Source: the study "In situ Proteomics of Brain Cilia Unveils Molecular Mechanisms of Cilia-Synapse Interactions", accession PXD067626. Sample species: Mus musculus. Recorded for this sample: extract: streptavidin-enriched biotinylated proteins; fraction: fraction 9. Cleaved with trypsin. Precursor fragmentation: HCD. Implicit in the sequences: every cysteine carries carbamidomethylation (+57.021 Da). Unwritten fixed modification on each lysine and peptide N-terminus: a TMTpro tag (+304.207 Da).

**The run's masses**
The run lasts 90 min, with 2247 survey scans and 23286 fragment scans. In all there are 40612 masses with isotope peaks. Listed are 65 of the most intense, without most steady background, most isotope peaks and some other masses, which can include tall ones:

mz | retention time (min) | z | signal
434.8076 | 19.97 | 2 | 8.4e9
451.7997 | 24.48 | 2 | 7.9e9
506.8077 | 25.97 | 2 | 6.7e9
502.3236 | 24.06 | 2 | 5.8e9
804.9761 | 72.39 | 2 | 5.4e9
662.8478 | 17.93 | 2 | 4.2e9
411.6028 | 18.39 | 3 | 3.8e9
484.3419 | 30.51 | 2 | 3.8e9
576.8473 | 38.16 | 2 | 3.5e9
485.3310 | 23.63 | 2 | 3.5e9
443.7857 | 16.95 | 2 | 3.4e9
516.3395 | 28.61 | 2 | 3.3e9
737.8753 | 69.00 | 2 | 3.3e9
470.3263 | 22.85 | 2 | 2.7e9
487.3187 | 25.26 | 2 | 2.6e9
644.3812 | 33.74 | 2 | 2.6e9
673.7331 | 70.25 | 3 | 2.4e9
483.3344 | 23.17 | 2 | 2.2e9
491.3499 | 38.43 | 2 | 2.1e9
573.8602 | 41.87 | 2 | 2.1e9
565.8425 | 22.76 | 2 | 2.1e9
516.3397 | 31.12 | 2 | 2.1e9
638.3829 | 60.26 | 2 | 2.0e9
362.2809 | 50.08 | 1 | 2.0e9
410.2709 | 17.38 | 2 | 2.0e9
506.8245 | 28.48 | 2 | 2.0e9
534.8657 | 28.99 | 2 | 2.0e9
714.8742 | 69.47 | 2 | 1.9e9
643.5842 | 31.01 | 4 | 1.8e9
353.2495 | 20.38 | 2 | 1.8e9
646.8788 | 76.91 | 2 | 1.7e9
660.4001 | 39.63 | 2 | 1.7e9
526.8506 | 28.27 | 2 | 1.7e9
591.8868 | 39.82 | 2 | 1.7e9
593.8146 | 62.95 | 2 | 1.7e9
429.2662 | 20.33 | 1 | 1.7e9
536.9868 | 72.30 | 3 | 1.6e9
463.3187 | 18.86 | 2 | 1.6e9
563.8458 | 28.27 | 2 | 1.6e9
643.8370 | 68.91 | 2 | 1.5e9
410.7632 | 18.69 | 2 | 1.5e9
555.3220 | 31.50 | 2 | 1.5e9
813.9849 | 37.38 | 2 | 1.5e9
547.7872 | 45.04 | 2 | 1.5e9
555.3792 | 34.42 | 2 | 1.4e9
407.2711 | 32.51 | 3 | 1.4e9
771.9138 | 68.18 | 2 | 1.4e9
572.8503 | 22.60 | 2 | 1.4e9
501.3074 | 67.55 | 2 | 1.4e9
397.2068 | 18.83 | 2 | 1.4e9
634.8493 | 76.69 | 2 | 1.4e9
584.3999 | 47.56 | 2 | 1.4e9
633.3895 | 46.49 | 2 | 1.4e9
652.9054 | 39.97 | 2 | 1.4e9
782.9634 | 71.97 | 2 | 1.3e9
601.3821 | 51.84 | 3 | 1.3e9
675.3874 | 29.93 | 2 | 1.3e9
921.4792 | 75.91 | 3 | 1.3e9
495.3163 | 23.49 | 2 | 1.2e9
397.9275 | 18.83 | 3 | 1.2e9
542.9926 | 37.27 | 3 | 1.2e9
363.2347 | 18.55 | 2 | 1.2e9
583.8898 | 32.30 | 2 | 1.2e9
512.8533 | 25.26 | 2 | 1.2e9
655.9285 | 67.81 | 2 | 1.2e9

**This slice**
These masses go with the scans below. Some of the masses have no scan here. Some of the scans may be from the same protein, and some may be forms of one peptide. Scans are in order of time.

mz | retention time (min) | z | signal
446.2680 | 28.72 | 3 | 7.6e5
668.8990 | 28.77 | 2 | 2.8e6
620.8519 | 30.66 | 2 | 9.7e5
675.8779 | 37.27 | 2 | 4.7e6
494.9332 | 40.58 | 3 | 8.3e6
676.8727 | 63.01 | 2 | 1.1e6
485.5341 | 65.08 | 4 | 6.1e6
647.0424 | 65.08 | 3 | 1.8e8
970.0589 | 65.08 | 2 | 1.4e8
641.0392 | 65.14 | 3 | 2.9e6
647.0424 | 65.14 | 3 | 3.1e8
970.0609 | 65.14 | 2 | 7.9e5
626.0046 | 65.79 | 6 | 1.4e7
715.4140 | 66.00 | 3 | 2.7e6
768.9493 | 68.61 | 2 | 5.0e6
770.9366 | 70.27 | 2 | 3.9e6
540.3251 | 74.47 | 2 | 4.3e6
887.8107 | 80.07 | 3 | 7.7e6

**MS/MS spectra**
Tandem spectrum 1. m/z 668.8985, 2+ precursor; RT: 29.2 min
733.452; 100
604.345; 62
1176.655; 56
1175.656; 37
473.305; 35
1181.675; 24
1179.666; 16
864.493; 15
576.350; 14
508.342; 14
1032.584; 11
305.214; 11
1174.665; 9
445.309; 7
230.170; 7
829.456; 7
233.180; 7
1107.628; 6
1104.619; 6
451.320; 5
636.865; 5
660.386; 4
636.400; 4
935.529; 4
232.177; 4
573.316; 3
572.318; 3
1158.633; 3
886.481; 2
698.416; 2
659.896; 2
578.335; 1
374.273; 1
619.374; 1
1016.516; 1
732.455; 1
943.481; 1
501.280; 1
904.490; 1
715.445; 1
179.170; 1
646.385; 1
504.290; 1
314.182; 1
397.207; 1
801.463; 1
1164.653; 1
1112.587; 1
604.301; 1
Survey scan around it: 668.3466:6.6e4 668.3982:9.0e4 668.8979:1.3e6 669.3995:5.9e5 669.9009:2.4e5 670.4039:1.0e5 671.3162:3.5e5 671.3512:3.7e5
Candidate: PAMPQGK, 0.99
Source protein: ATP-citrate synthase (Acly, Q91V92)
Ions assigned: 305.214 is intact tag, 374.273 is a1, 445.309 is a2, 451.320 is y1, 473.305 is b2, 508.342 is y2, 576.350 is a3, 604.345 is b3, 619.374 is y3-NH3, 636.400 is y3, 659.896 is prec-H2O^2, 660.386 is prec-NH3^2, 715.445 is y4-H2O, 733.452 is y4, 801.463 is a5, 829.456 is b5, 864.493 is y5, 886.481 is b6, 935.529 is y6

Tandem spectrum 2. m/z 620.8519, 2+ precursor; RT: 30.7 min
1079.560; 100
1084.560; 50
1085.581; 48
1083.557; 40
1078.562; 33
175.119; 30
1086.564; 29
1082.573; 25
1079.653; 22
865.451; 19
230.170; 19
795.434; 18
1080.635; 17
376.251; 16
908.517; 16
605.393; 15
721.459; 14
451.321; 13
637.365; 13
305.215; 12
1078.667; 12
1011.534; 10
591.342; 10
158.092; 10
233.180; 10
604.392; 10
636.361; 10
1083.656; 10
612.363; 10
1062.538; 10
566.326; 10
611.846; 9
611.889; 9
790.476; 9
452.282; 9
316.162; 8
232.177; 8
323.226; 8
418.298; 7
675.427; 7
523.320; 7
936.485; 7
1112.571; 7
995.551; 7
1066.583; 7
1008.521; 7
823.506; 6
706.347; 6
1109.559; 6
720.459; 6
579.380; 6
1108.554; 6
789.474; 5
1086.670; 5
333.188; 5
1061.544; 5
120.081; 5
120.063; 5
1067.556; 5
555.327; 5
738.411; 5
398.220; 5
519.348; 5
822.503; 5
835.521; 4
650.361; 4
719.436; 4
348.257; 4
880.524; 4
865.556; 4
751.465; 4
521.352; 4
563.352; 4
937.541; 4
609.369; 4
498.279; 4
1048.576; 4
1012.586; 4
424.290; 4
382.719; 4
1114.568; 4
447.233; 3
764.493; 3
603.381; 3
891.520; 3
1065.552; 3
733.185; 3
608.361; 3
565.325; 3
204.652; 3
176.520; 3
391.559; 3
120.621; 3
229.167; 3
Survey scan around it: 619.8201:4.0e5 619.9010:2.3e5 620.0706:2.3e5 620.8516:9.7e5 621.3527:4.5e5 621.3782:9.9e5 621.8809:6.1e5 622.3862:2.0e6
Candidate: ASQFGISAR, 0.98
Source protein: Zinc finger FYVE domain-containing protein (Zfyve9, A2A8R0)
Ions assigned: 120.081 is imm. F, 158.092 is y1-NH3, 175.119 is y1, 305.215 is intact tag, 316.162 is y3-NH3, 333.188 is y3, 348.257 is a1, 376.251 is b1, 563.352 is a3, 591.342 is b3, 611.846 is prec-H2O^2, 650.361 is y6, 738.411 is b4, 795.434 is b5, 865.451 is y8, 880.524 is a6, 908.517 is b6, 995.551 is b7, 1048.576 is b8-H2O, 1066.583 is b8

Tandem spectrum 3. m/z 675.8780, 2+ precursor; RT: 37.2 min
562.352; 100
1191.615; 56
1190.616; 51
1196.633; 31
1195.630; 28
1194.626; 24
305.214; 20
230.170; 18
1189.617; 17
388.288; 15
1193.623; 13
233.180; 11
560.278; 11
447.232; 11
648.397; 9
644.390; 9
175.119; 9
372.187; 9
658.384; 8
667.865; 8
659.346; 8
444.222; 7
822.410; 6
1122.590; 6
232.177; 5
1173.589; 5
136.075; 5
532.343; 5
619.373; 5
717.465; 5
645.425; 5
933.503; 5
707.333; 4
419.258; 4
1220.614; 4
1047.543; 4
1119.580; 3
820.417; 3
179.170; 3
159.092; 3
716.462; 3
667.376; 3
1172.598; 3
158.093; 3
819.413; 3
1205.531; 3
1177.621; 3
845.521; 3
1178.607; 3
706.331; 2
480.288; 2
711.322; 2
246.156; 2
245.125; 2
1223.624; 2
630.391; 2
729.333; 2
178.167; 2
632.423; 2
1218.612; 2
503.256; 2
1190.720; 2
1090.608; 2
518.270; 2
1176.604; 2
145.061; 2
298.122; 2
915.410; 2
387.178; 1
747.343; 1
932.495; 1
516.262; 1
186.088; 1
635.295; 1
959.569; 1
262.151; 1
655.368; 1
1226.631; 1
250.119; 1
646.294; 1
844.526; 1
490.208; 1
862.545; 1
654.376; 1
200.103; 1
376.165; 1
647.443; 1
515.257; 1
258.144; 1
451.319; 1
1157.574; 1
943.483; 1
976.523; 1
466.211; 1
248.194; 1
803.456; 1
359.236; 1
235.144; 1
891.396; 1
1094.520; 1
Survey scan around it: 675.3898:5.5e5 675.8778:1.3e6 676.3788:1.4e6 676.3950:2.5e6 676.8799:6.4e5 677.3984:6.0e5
Candidate: NLLAQNMSR, 0.90
Source protein: 1-phosphatidylinositol 4,5-bisphosphate phosphodiesterase beta-1 (Plcb1, Q9Z1B3)
Ions assigned: 158.093 is y1-NH3, 175.119 is y1, 245.125 is y2-NH3, 262.151 is y2, 305.214 is intact tag, 376.165 is y3-NH3, 419.258 is b1, 490.208 is y4-NH3, 532.343 is b2, 635.295 is y5, 645.425 is b3, 706.331 is y6, 716.462 is b4, 819.413 is y7, 844.526 is b5, 932.495 is y8

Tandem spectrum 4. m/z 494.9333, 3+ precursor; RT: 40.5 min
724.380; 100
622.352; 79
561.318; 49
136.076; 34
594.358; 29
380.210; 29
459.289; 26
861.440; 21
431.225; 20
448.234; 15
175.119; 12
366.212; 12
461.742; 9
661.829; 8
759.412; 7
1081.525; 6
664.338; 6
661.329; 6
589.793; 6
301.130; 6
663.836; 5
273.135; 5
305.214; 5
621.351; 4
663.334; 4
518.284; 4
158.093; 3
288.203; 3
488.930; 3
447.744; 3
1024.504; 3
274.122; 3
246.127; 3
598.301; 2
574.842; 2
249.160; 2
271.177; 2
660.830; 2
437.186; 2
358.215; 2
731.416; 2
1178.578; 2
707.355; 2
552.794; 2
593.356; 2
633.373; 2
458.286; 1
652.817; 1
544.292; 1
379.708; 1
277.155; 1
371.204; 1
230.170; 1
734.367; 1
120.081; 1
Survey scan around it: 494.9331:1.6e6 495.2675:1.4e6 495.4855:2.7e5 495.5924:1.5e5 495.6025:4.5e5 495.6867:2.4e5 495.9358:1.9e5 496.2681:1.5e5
Candidate: PGYHYICLR, 0.99
Source protein: 1-phosphatidylinositol 4,5-bisphosphate phosphodiesterase beta-1 (Plcb1, Q9Z1B3)
Ions assigned: 136.076 is imm. Y, 158.093 is y1-NH3, 175.119 is y1, 246.127 is int(IC-CO), 249.160 is int(YI-CO), 271.177 is y2-NH3, 273.135 is int(YH-CO), 274.122 is int(IC), 277.155 is int(YI), 288.203 is y2, 301.130 is int(YH), 305.214 is intact tag, 371.204 is b4-H2O^2, 380.210 is b4^2, 431.225 is y6^2, 437.186 is int(YIC), 448.234 is y3, 459.289 is b2, 461.742 is b5^2, 488.930 is prec-H2O^3, 518.284 is b6^2, 544.292 is y4-NH3, 561.318 is y4, 594.358 is a3, 598.301 is b7^2, 622.352 is b3, 707.355 is y5-NH3, 724.380 is y5, 731.416 is a4, 759.412 is b4, 861.440 is y6, 1024.504 is y7, 1081.525 is y8

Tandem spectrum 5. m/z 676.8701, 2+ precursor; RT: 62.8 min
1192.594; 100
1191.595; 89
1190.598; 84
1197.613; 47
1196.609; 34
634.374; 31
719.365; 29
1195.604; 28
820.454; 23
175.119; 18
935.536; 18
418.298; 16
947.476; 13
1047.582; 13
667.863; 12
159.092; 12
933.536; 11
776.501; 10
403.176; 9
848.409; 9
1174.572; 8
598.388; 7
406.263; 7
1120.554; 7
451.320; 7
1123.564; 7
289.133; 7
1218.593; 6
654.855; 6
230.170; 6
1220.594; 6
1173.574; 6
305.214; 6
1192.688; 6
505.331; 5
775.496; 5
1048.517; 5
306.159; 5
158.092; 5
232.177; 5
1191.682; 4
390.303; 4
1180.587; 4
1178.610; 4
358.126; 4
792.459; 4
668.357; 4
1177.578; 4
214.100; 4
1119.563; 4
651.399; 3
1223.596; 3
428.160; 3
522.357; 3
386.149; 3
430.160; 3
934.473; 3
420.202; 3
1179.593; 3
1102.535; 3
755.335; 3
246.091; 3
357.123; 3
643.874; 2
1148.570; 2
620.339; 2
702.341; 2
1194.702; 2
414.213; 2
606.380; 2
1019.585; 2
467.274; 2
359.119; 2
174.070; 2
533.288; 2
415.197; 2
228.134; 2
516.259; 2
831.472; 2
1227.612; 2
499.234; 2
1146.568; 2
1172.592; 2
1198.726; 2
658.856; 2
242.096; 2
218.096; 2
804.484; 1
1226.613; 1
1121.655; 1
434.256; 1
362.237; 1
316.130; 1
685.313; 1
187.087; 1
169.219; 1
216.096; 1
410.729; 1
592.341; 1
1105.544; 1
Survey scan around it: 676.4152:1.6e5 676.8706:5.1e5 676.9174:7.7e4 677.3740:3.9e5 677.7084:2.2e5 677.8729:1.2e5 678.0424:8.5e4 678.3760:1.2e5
Candidate: TVEWLNMR, 0.99
Source protein: Patatin-like phospholipase domain-containing protein 7 (Pnpla7, A2AJ88) (or a close relative)
Ions assigned: 158.092 is y1-NH3, 159.092 is imm. W, 175.119 is y1, 289.133 is y2-NH3, 305.214 is intact tag, 306.159 is y2, 403.176 is y3-NH3, 406.263 is b1, 414.213 is int(WLN), 415.197 is int(VEW), 420.202 is y3, 505.331 is b2, 516.259 is y4-NH3, 533.288 is y4, 606.380 is a3, 634.374 is b3, 667.863 is prec-H2O^2, 668.357 is prec-NH3^2, 702.341 is y5-NH3, 719.365 is y5, 792.459 is a4, 820.454 is b4, 848.409 is y6, 933.536 is b5, 947.476 is y7, 1019.585 is a6, 1047.582 is b6, 1178.610 is b7

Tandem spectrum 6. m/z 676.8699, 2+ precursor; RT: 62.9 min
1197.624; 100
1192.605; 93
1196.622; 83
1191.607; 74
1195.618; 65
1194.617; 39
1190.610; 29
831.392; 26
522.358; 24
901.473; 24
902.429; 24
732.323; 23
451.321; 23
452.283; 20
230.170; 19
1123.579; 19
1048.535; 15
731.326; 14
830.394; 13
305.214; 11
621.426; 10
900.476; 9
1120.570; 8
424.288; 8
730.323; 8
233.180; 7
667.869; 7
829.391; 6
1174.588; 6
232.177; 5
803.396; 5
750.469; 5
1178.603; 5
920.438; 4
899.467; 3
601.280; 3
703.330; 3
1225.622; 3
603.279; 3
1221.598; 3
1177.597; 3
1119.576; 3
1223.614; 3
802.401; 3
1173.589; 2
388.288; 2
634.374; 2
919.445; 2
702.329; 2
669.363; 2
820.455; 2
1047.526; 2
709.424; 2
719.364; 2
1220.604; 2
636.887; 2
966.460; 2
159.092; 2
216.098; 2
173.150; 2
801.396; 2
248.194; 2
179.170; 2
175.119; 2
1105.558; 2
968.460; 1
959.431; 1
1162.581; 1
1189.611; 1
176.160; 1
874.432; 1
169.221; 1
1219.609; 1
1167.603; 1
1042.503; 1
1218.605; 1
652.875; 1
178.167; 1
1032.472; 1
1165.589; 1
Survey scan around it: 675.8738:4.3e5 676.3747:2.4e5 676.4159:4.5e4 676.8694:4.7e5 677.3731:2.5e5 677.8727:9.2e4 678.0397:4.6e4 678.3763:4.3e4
The same precursor as scan 5 and at about the same time. Shared peaks include scan 5's b3, b4, y1 and y5.
Candidate: TVEWLNMR, 0.85
Source protein: Patatin-like phospholipase domain-containing protein 7 (Pnpla7, A2AJ88) (or a close relative)
Ions assigned: 159.092 is imm. W, 175.119 is y1, 305.214 is intact tag, 634.374 is b3, 667.869 is prec-H2O^2, 702.329 is y5-NH3, 719.364 is y5, 820.455 is b4, 830.394 is y6-H2O, 831.392 is y6-NH3

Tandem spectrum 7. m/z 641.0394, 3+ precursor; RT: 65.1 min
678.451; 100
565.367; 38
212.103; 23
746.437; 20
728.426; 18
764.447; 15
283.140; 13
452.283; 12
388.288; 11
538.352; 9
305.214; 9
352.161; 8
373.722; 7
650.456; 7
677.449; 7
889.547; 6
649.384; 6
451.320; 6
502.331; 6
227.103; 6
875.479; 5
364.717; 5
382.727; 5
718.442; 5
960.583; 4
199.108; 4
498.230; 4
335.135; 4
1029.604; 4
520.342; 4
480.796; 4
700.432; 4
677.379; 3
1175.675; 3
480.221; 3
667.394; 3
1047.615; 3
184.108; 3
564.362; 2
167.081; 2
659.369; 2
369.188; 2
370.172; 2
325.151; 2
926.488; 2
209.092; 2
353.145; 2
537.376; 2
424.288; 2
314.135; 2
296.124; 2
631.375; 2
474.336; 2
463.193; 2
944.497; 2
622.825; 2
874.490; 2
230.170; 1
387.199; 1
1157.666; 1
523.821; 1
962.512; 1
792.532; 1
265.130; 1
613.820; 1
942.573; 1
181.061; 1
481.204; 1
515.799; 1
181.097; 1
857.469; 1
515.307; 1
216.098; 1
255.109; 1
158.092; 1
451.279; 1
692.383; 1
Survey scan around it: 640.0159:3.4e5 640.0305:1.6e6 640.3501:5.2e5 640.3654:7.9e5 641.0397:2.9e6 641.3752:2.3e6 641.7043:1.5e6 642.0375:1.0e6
Candidate: unassigned

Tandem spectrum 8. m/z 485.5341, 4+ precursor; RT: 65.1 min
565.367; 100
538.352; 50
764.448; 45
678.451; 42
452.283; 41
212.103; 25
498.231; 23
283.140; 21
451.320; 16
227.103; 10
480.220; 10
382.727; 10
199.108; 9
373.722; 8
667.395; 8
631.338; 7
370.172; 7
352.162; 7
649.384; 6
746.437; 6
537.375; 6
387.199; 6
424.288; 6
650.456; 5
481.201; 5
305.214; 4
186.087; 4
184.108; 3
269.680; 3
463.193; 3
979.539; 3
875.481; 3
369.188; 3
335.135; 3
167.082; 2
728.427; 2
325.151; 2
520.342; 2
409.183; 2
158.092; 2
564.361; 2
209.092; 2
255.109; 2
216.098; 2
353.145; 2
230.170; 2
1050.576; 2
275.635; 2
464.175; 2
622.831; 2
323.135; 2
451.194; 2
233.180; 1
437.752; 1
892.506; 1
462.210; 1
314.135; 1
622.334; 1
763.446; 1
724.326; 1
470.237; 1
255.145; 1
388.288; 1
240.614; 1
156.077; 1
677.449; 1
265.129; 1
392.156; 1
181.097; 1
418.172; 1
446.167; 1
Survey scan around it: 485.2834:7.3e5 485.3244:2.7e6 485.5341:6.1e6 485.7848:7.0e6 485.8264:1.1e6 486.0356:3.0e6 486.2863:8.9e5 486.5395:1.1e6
Candidate: FLIPNASQPESK, 0.99
Source protein: 14-3-3 protein zeta/delta (Ywhaz, P63101)
Ions assigned: 158.092 is int(NA-CO), 184.108 is int(PN-CO), 186.087 is int(NA), 199.108 is int(PE-CO), 209.092 is int(PE-H2O), 212.103 is int(PN), 216.098 is int(SQ), 227.103 is int(PE), 269.680 is y2^2, 283.140 is int(PNA), 305.214 is intact tag, 314.135 is int(PES), 370.172 is int(PNAS), 373.722 is y4-H2O^2, 382.727 is y4^2, 424.288 is a1, 437.752 is y5-H2O^2, 451.320 is y1, 452.283 is b1, 498.231 is int(PNASQ), 520.342 is y2-H2O, 537.375 is a2, 538.352 is y2, 565.367 is b2, 622.334 is y9-H2O^2, 622.831 is y9-NH3^2, 631.338 is y9^2, 649.384 is y3-H2O, 650.456 is a3, 667.395 is y3, 678.451 is b3, 746.437 is y4-H2O, 764.448 is y4, 875.481 is y5-NH3, 892.506 is y5, 979.539 is y6, 1050.576 is y7

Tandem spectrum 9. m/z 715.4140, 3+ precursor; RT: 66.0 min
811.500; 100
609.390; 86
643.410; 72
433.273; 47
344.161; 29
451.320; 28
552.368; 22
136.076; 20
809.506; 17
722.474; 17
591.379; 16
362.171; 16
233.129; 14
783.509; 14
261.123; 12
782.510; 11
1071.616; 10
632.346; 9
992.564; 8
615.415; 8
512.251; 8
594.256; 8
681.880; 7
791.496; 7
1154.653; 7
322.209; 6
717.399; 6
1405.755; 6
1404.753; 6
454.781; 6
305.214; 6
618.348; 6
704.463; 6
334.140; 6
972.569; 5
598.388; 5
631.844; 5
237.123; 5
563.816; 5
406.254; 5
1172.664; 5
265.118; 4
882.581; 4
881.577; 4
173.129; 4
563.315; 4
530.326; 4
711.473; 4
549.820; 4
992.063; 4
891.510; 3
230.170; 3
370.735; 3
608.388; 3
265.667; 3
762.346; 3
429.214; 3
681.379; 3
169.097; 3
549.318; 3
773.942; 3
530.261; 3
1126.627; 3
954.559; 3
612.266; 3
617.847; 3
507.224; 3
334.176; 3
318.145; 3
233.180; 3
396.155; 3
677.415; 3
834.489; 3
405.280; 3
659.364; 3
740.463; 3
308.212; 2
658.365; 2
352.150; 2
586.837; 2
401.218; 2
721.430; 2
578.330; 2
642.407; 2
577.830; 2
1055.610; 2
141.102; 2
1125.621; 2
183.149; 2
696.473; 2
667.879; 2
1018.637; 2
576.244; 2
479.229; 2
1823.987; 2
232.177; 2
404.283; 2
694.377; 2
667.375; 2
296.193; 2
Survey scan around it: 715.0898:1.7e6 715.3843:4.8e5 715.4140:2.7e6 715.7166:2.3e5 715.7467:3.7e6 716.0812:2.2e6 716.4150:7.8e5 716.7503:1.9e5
Candidate: QPLPAPYTYSIGTK, 0.99
Source protein: Tyrosine-protein phosphatase non-receptor type 23 (Ptpn23, Q6PB44)
Ions assigned: 136.076 is imm. Y, 141.102 is int(PA-CO), 169.097 is int(PA), 233.129 is int(PY-CO), 237.123 is int(YT-CO), 261.123 is int(PY), 265.118 is int(YT), 296.193 is y3-H2O^2, 305.214 is intact tag, 334.140 is int(TYS-H2O), 344.161 is int(PYT-H2O), 352.150 is int(TYS), 362.171 is int(PYT), 405.280 is a1, 429.214 is int(PAPY), 433.273 is b1, 451.320 is y1, 530.261 is int(PAPYT), 530.326 is b2, 552.368 is y2, 591.379 is y3-H2O, 609.390 is y3, 612.266 is int(PYTYS), 615.415 is a3, 643.410 is b3, 658.365 is y9-H2O^2, 667.375 is y9^2, 667.879 is y9^2+i, 694.377 is y10-NH3^2, 704.463 is y4-H2O, 722.474 is y4, 740.463 is b4, 783.509 is a5, 791.496 is y5-H2O, 809.506 is y5, 811.500 is b5, 954.559 is y6-H2O, 972.569 is y6, 1055.610 is y7-H2O, 1071.616 is b7, 1154.653 is b8-H2O, 1172.664 is b8

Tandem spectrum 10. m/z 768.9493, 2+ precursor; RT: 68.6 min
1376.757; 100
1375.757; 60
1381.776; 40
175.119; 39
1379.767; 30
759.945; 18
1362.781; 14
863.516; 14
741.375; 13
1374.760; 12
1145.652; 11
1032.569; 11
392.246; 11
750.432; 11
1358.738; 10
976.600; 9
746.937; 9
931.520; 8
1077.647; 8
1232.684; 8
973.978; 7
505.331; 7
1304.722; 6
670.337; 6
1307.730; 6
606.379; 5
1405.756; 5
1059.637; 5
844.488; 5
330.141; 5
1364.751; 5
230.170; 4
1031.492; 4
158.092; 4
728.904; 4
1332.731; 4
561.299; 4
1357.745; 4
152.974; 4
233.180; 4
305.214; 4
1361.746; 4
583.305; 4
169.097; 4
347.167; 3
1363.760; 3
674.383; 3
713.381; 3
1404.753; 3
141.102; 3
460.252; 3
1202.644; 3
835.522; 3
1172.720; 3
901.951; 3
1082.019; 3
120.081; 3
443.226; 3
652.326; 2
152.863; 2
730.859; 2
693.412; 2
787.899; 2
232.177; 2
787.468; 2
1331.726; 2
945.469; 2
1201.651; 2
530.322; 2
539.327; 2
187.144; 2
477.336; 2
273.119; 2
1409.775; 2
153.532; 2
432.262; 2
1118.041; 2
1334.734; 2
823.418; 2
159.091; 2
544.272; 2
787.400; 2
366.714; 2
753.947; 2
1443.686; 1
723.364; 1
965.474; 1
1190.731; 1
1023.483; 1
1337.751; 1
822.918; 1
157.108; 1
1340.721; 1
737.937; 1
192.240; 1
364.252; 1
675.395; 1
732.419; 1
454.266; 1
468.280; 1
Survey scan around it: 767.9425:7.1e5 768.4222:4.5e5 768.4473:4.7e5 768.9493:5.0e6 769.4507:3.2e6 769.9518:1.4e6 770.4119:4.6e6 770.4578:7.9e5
Candidate: SLTSGLLTIGDR, 0.99
Source protein: ATP-citrate synthase (Acly, Q91V92)
Ions assigned: 157.108 is y1-H2O, 158.092 is y1-NH3, 175.119 is y1, 273.119 is y2-NH3, 305.214 is intact tag, 330.141 is y3-NH3, 347.167 is y3, 364.252 is a1, 392.246 is b1, 443.226 is y4-NH3, 460.252 is y4, 477.336 is a2, 505.331 is b2, 544.272 is y5-NH3, 561.299 is y5, 606.379 is b3, 674.383 is y6, 675.395 is b4-H2O, 693.412 is b4, 732.419 is b5-H2O, 750.432 is b5, 759.945 is prec-H2O^2, 787.468 is y7, 835.522 is a6, 844.488 is y8, 863.516 is b6, 931.520 is y9, 976.600 is b7, 1032.569 is y10, 1059.637 is b8-H2O, 1077.647 is b8, 1145.652 is y11, 1172.720 is b9-H2O, 1190.731 is b9, 1362.781 is b11

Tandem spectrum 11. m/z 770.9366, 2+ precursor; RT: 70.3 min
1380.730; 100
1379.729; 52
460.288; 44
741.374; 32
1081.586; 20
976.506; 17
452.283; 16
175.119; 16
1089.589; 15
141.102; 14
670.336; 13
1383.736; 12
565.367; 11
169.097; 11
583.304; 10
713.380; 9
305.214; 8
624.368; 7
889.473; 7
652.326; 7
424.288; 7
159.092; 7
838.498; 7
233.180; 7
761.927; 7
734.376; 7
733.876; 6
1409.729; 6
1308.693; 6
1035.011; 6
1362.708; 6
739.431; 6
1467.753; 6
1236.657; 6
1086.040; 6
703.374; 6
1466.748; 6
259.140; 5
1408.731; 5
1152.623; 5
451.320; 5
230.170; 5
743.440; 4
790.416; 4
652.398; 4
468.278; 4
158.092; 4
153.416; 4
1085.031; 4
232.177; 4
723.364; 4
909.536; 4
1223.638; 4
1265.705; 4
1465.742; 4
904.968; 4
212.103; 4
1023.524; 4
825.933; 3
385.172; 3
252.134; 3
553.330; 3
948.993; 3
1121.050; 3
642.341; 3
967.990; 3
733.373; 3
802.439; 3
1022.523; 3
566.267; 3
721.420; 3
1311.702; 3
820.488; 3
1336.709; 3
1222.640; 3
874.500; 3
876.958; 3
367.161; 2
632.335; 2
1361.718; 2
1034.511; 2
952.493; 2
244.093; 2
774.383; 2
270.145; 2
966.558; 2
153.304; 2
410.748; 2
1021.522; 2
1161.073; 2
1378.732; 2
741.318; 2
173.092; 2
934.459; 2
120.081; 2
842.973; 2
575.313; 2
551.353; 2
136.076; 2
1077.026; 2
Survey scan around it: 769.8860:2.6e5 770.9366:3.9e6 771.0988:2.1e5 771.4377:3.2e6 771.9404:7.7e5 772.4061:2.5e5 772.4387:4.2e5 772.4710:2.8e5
Candidate: FLSSVAGDALTR, 0.99
Source protein: Stalled ribosome sensor GCN1 (Gcn1, E9PVA8)
Ions assigned: 120.081 is imm. F, 158.092 is y1-NH3, 175.119 is y1, 244.093 is int(AGD), 259.140 is y2-NH3, 305.214 is intact tag, 424.288 is a1, 452.283 is b1, 460.288 is y4, 565.367 is b2, 575.313 is y5, 632.335 is y6, 652.398 is b3, 703.374 is y7, 721.420 is b4-H2O, 739.431 is b4, 761.927 is prec-H2O^2, 802.439 is y8, 820.488 is b5-H2O, 838.498 is b5, 889.473 is y9, 909.536 is b6, 966.558 is b7, 976.506 is y10, 1081.586 is b8, 1089.589 is y11, 1152.623 is b9, 1265.705 is b10

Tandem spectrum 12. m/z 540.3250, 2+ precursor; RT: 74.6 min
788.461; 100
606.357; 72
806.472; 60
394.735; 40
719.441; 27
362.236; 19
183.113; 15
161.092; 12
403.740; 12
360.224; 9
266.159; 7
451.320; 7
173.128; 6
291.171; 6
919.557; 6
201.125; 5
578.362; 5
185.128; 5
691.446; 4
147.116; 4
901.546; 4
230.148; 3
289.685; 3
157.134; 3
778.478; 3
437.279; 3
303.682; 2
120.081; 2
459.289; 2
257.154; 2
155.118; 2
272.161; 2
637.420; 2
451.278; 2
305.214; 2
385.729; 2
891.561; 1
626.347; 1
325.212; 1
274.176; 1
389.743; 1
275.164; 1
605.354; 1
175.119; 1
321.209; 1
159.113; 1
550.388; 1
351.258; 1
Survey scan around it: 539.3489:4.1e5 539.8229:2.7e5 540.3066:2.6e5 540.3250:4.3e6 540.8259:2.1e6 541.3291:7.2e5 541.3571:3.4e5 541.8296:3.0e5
Candidate: GPFLSLAA, 0.99
Source protein: Stalled ribosome sensor GCN1 (Gcn1, E9PVA8)
Ions assigned: 120.081 is imm. F, 157.134 is int(LA-CO), 161.092 is y2, 173.128 is int(LS-CO), 183.113 is int(LS-H2O), 185.128 is int(LA), 201.125 is int(LS), 272.161 is int(SLA), 274.176 is y3, 305.214 is intact tag, 362.236 is b1, 459.289 is b2, 578.362 is a3, 606.357 is b3, 691.446 is a4, 719.441 is b4, 778.478 is a5, 788.461 is b5-H2O, 806.472 is b5, 891.561 is a6, 901.546 is b6-H2O, 919.557 is b6

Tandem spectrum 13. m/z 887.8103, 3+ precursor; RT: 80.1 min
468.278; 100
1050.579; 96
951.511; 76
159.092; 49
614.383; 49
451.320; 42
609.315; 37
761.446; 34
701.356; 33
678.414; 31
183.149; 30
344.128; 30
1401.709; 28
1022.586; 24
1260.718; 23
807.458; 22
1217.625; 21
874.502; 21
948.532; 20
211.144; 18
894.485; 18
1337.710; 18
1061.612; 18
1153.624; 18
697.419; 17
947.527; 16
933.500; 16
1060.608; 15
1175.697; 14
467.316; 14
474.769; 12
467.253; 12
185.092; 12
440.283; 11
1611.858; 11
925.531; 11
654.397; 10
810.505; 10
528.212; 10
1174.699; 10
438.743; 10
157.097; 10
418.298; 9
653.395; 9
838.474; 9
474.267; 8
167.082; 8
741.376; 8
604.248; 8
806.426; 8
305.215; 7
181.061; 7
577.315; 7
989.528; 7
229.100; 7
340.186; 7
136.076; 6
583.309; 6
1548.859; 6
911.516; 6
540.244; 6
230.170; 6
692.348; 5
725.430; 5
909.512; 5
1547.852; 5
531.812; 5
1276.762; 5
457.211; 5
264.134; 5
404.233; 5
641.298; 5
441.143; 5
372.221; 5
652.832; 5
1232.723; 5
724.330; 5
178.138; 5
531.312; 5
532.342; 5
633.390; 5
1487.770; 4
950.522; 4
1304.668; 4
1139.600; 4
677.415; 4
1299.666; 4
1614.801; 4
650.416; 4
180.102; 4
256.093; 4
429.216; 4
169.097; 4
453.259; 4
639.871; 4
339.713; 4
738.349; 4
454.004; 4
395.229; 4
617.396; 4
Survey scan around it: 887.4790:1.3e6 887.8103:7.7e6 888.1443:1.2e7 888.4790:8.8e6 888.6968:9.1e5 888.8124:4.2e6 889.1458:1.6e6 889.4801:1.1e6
Candidate: YPLESGVPLPSPMDLM[Oxidation]YK, 0.99
Source protein: 1-phosphatidylinositol 4,5-bisphosphate phosphodiesterase beta-1 (Plcb1, Q9Z1B3)
Ions assigned: 136.076 is imm. Y, 157.097 is int(GV), 167.082 is int(PS-H2O), 183.149 is int(PL-CO), 185.092 is int(PS), 211.144 is int(PL), 229.100 is int(PM), 305.215 is intact tag, 340.186 is int(PLE), 344.128 is int(PMD), 395.229 is int(PLPS), 440.283 is a1, 451.320 is y1, 457.211 is int(PMDL), 468.278 is b1, 528.212 is int(PSPMD), 577.315 is y7-CH4SO^2, 583.309 is int(PLESGV), 604.248 is int(PMDLM[Oxidation]), 609.315 is y7^2, 614.383 is y2, 641.298 is int(PSPMDL), 650.416 is a3, 652.832 is y8^2, 678.414 is b3, 692.348 is y9-H2O^2, 697.419 is y3-CH4SO, 701.356 is y9^2, 806.426 is y11^2, 807.458 is b4, 810.505 is y4-CH4SO, 874.502 is y4, 894.485 is b5, 925.531 is y5-CH4SO, 933.500 is b6-H2O, 951.511 is b6, 989.528 is y5, 1022.586 is a7, 1050.579 is b7, 1153.624 is y7-CH4SO, 1217.625 is y7, 1232.723 is a9, 1260.718 is b9, 1337.710 is y9-CH4SO, 1401.709 is y9, 1547.852 is y11-CH4SO, 1548.859 is y11-CH4SO+i, 1611.858 is y11

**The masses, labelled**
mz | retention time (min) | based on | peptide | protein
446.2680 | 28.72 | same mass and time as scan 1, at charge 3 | PAMPQGK | Acly
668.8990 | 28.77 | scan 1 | PAMPQGK | Acly
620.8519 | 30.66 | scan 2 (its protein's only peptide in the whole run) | ASQFGISAR | Zfyve9 (rests on one peptide)
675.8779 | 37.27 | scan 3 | NLLAQNMSR | Plcb1
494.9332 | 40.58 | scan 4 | PGYHYICLR | Plcb1
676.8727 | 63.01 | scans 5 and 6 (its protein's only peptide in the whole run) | TVEWLNMR | Pnpla7 (or a close relative) (rests on one peptide)
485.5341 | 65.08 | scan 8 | FLIPNASQPESK | Ywhaz
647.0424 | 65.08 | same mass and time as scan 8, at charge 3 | FLIPNASQPESK | Ywhaz
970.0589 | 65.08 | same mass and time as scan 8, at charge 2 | FLIPNASQPESK | Ywhaz
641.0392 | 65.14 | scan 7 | unknown | -
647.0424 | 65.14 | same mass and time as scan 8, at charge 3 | FLIPNASQPESK | Ywhaz
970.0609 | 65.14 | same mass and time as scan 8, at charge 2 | FLIPNASQPESK | Ywhaz
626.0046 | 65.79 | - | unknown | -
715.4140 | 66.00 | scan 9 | QPLPAPYTYSIGTK | Ptpn23
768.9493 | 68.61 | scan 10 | SLTSGLLTIGDR | Acly
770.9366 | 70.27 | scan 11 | FLSSVAGDALTR | Gcn1
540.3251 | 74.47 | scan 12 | GPFLSLAA | Gcn1
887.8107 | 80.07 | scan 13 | YPLESGVPLPSPMDLM[Oxidation]YK | Plcb1

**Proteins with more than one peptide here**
- Scans 1 and 10: 2 peptides of ATP-citrate synthase (Acly, Q91V92). These scans cover residues 472-478 and 913-924 of its 1091 residues.
- Scans 3, 4 and 13: 3 peptides of 1-phosphatidylinositol 4,5-bisphosphate phosphodiesterase beta-1 (Plcb1, Q9Z1B3). These scans cover residues 140-148, 444-461 and 769-777 of its 1216 residues.
- Scans 11 and 12: 2 peptides of Stalled ribosome sensor GCN1 (Gcn1, E9PVA8). These scans cover residues 899-906 and 2096-2107 of its 2671 residues.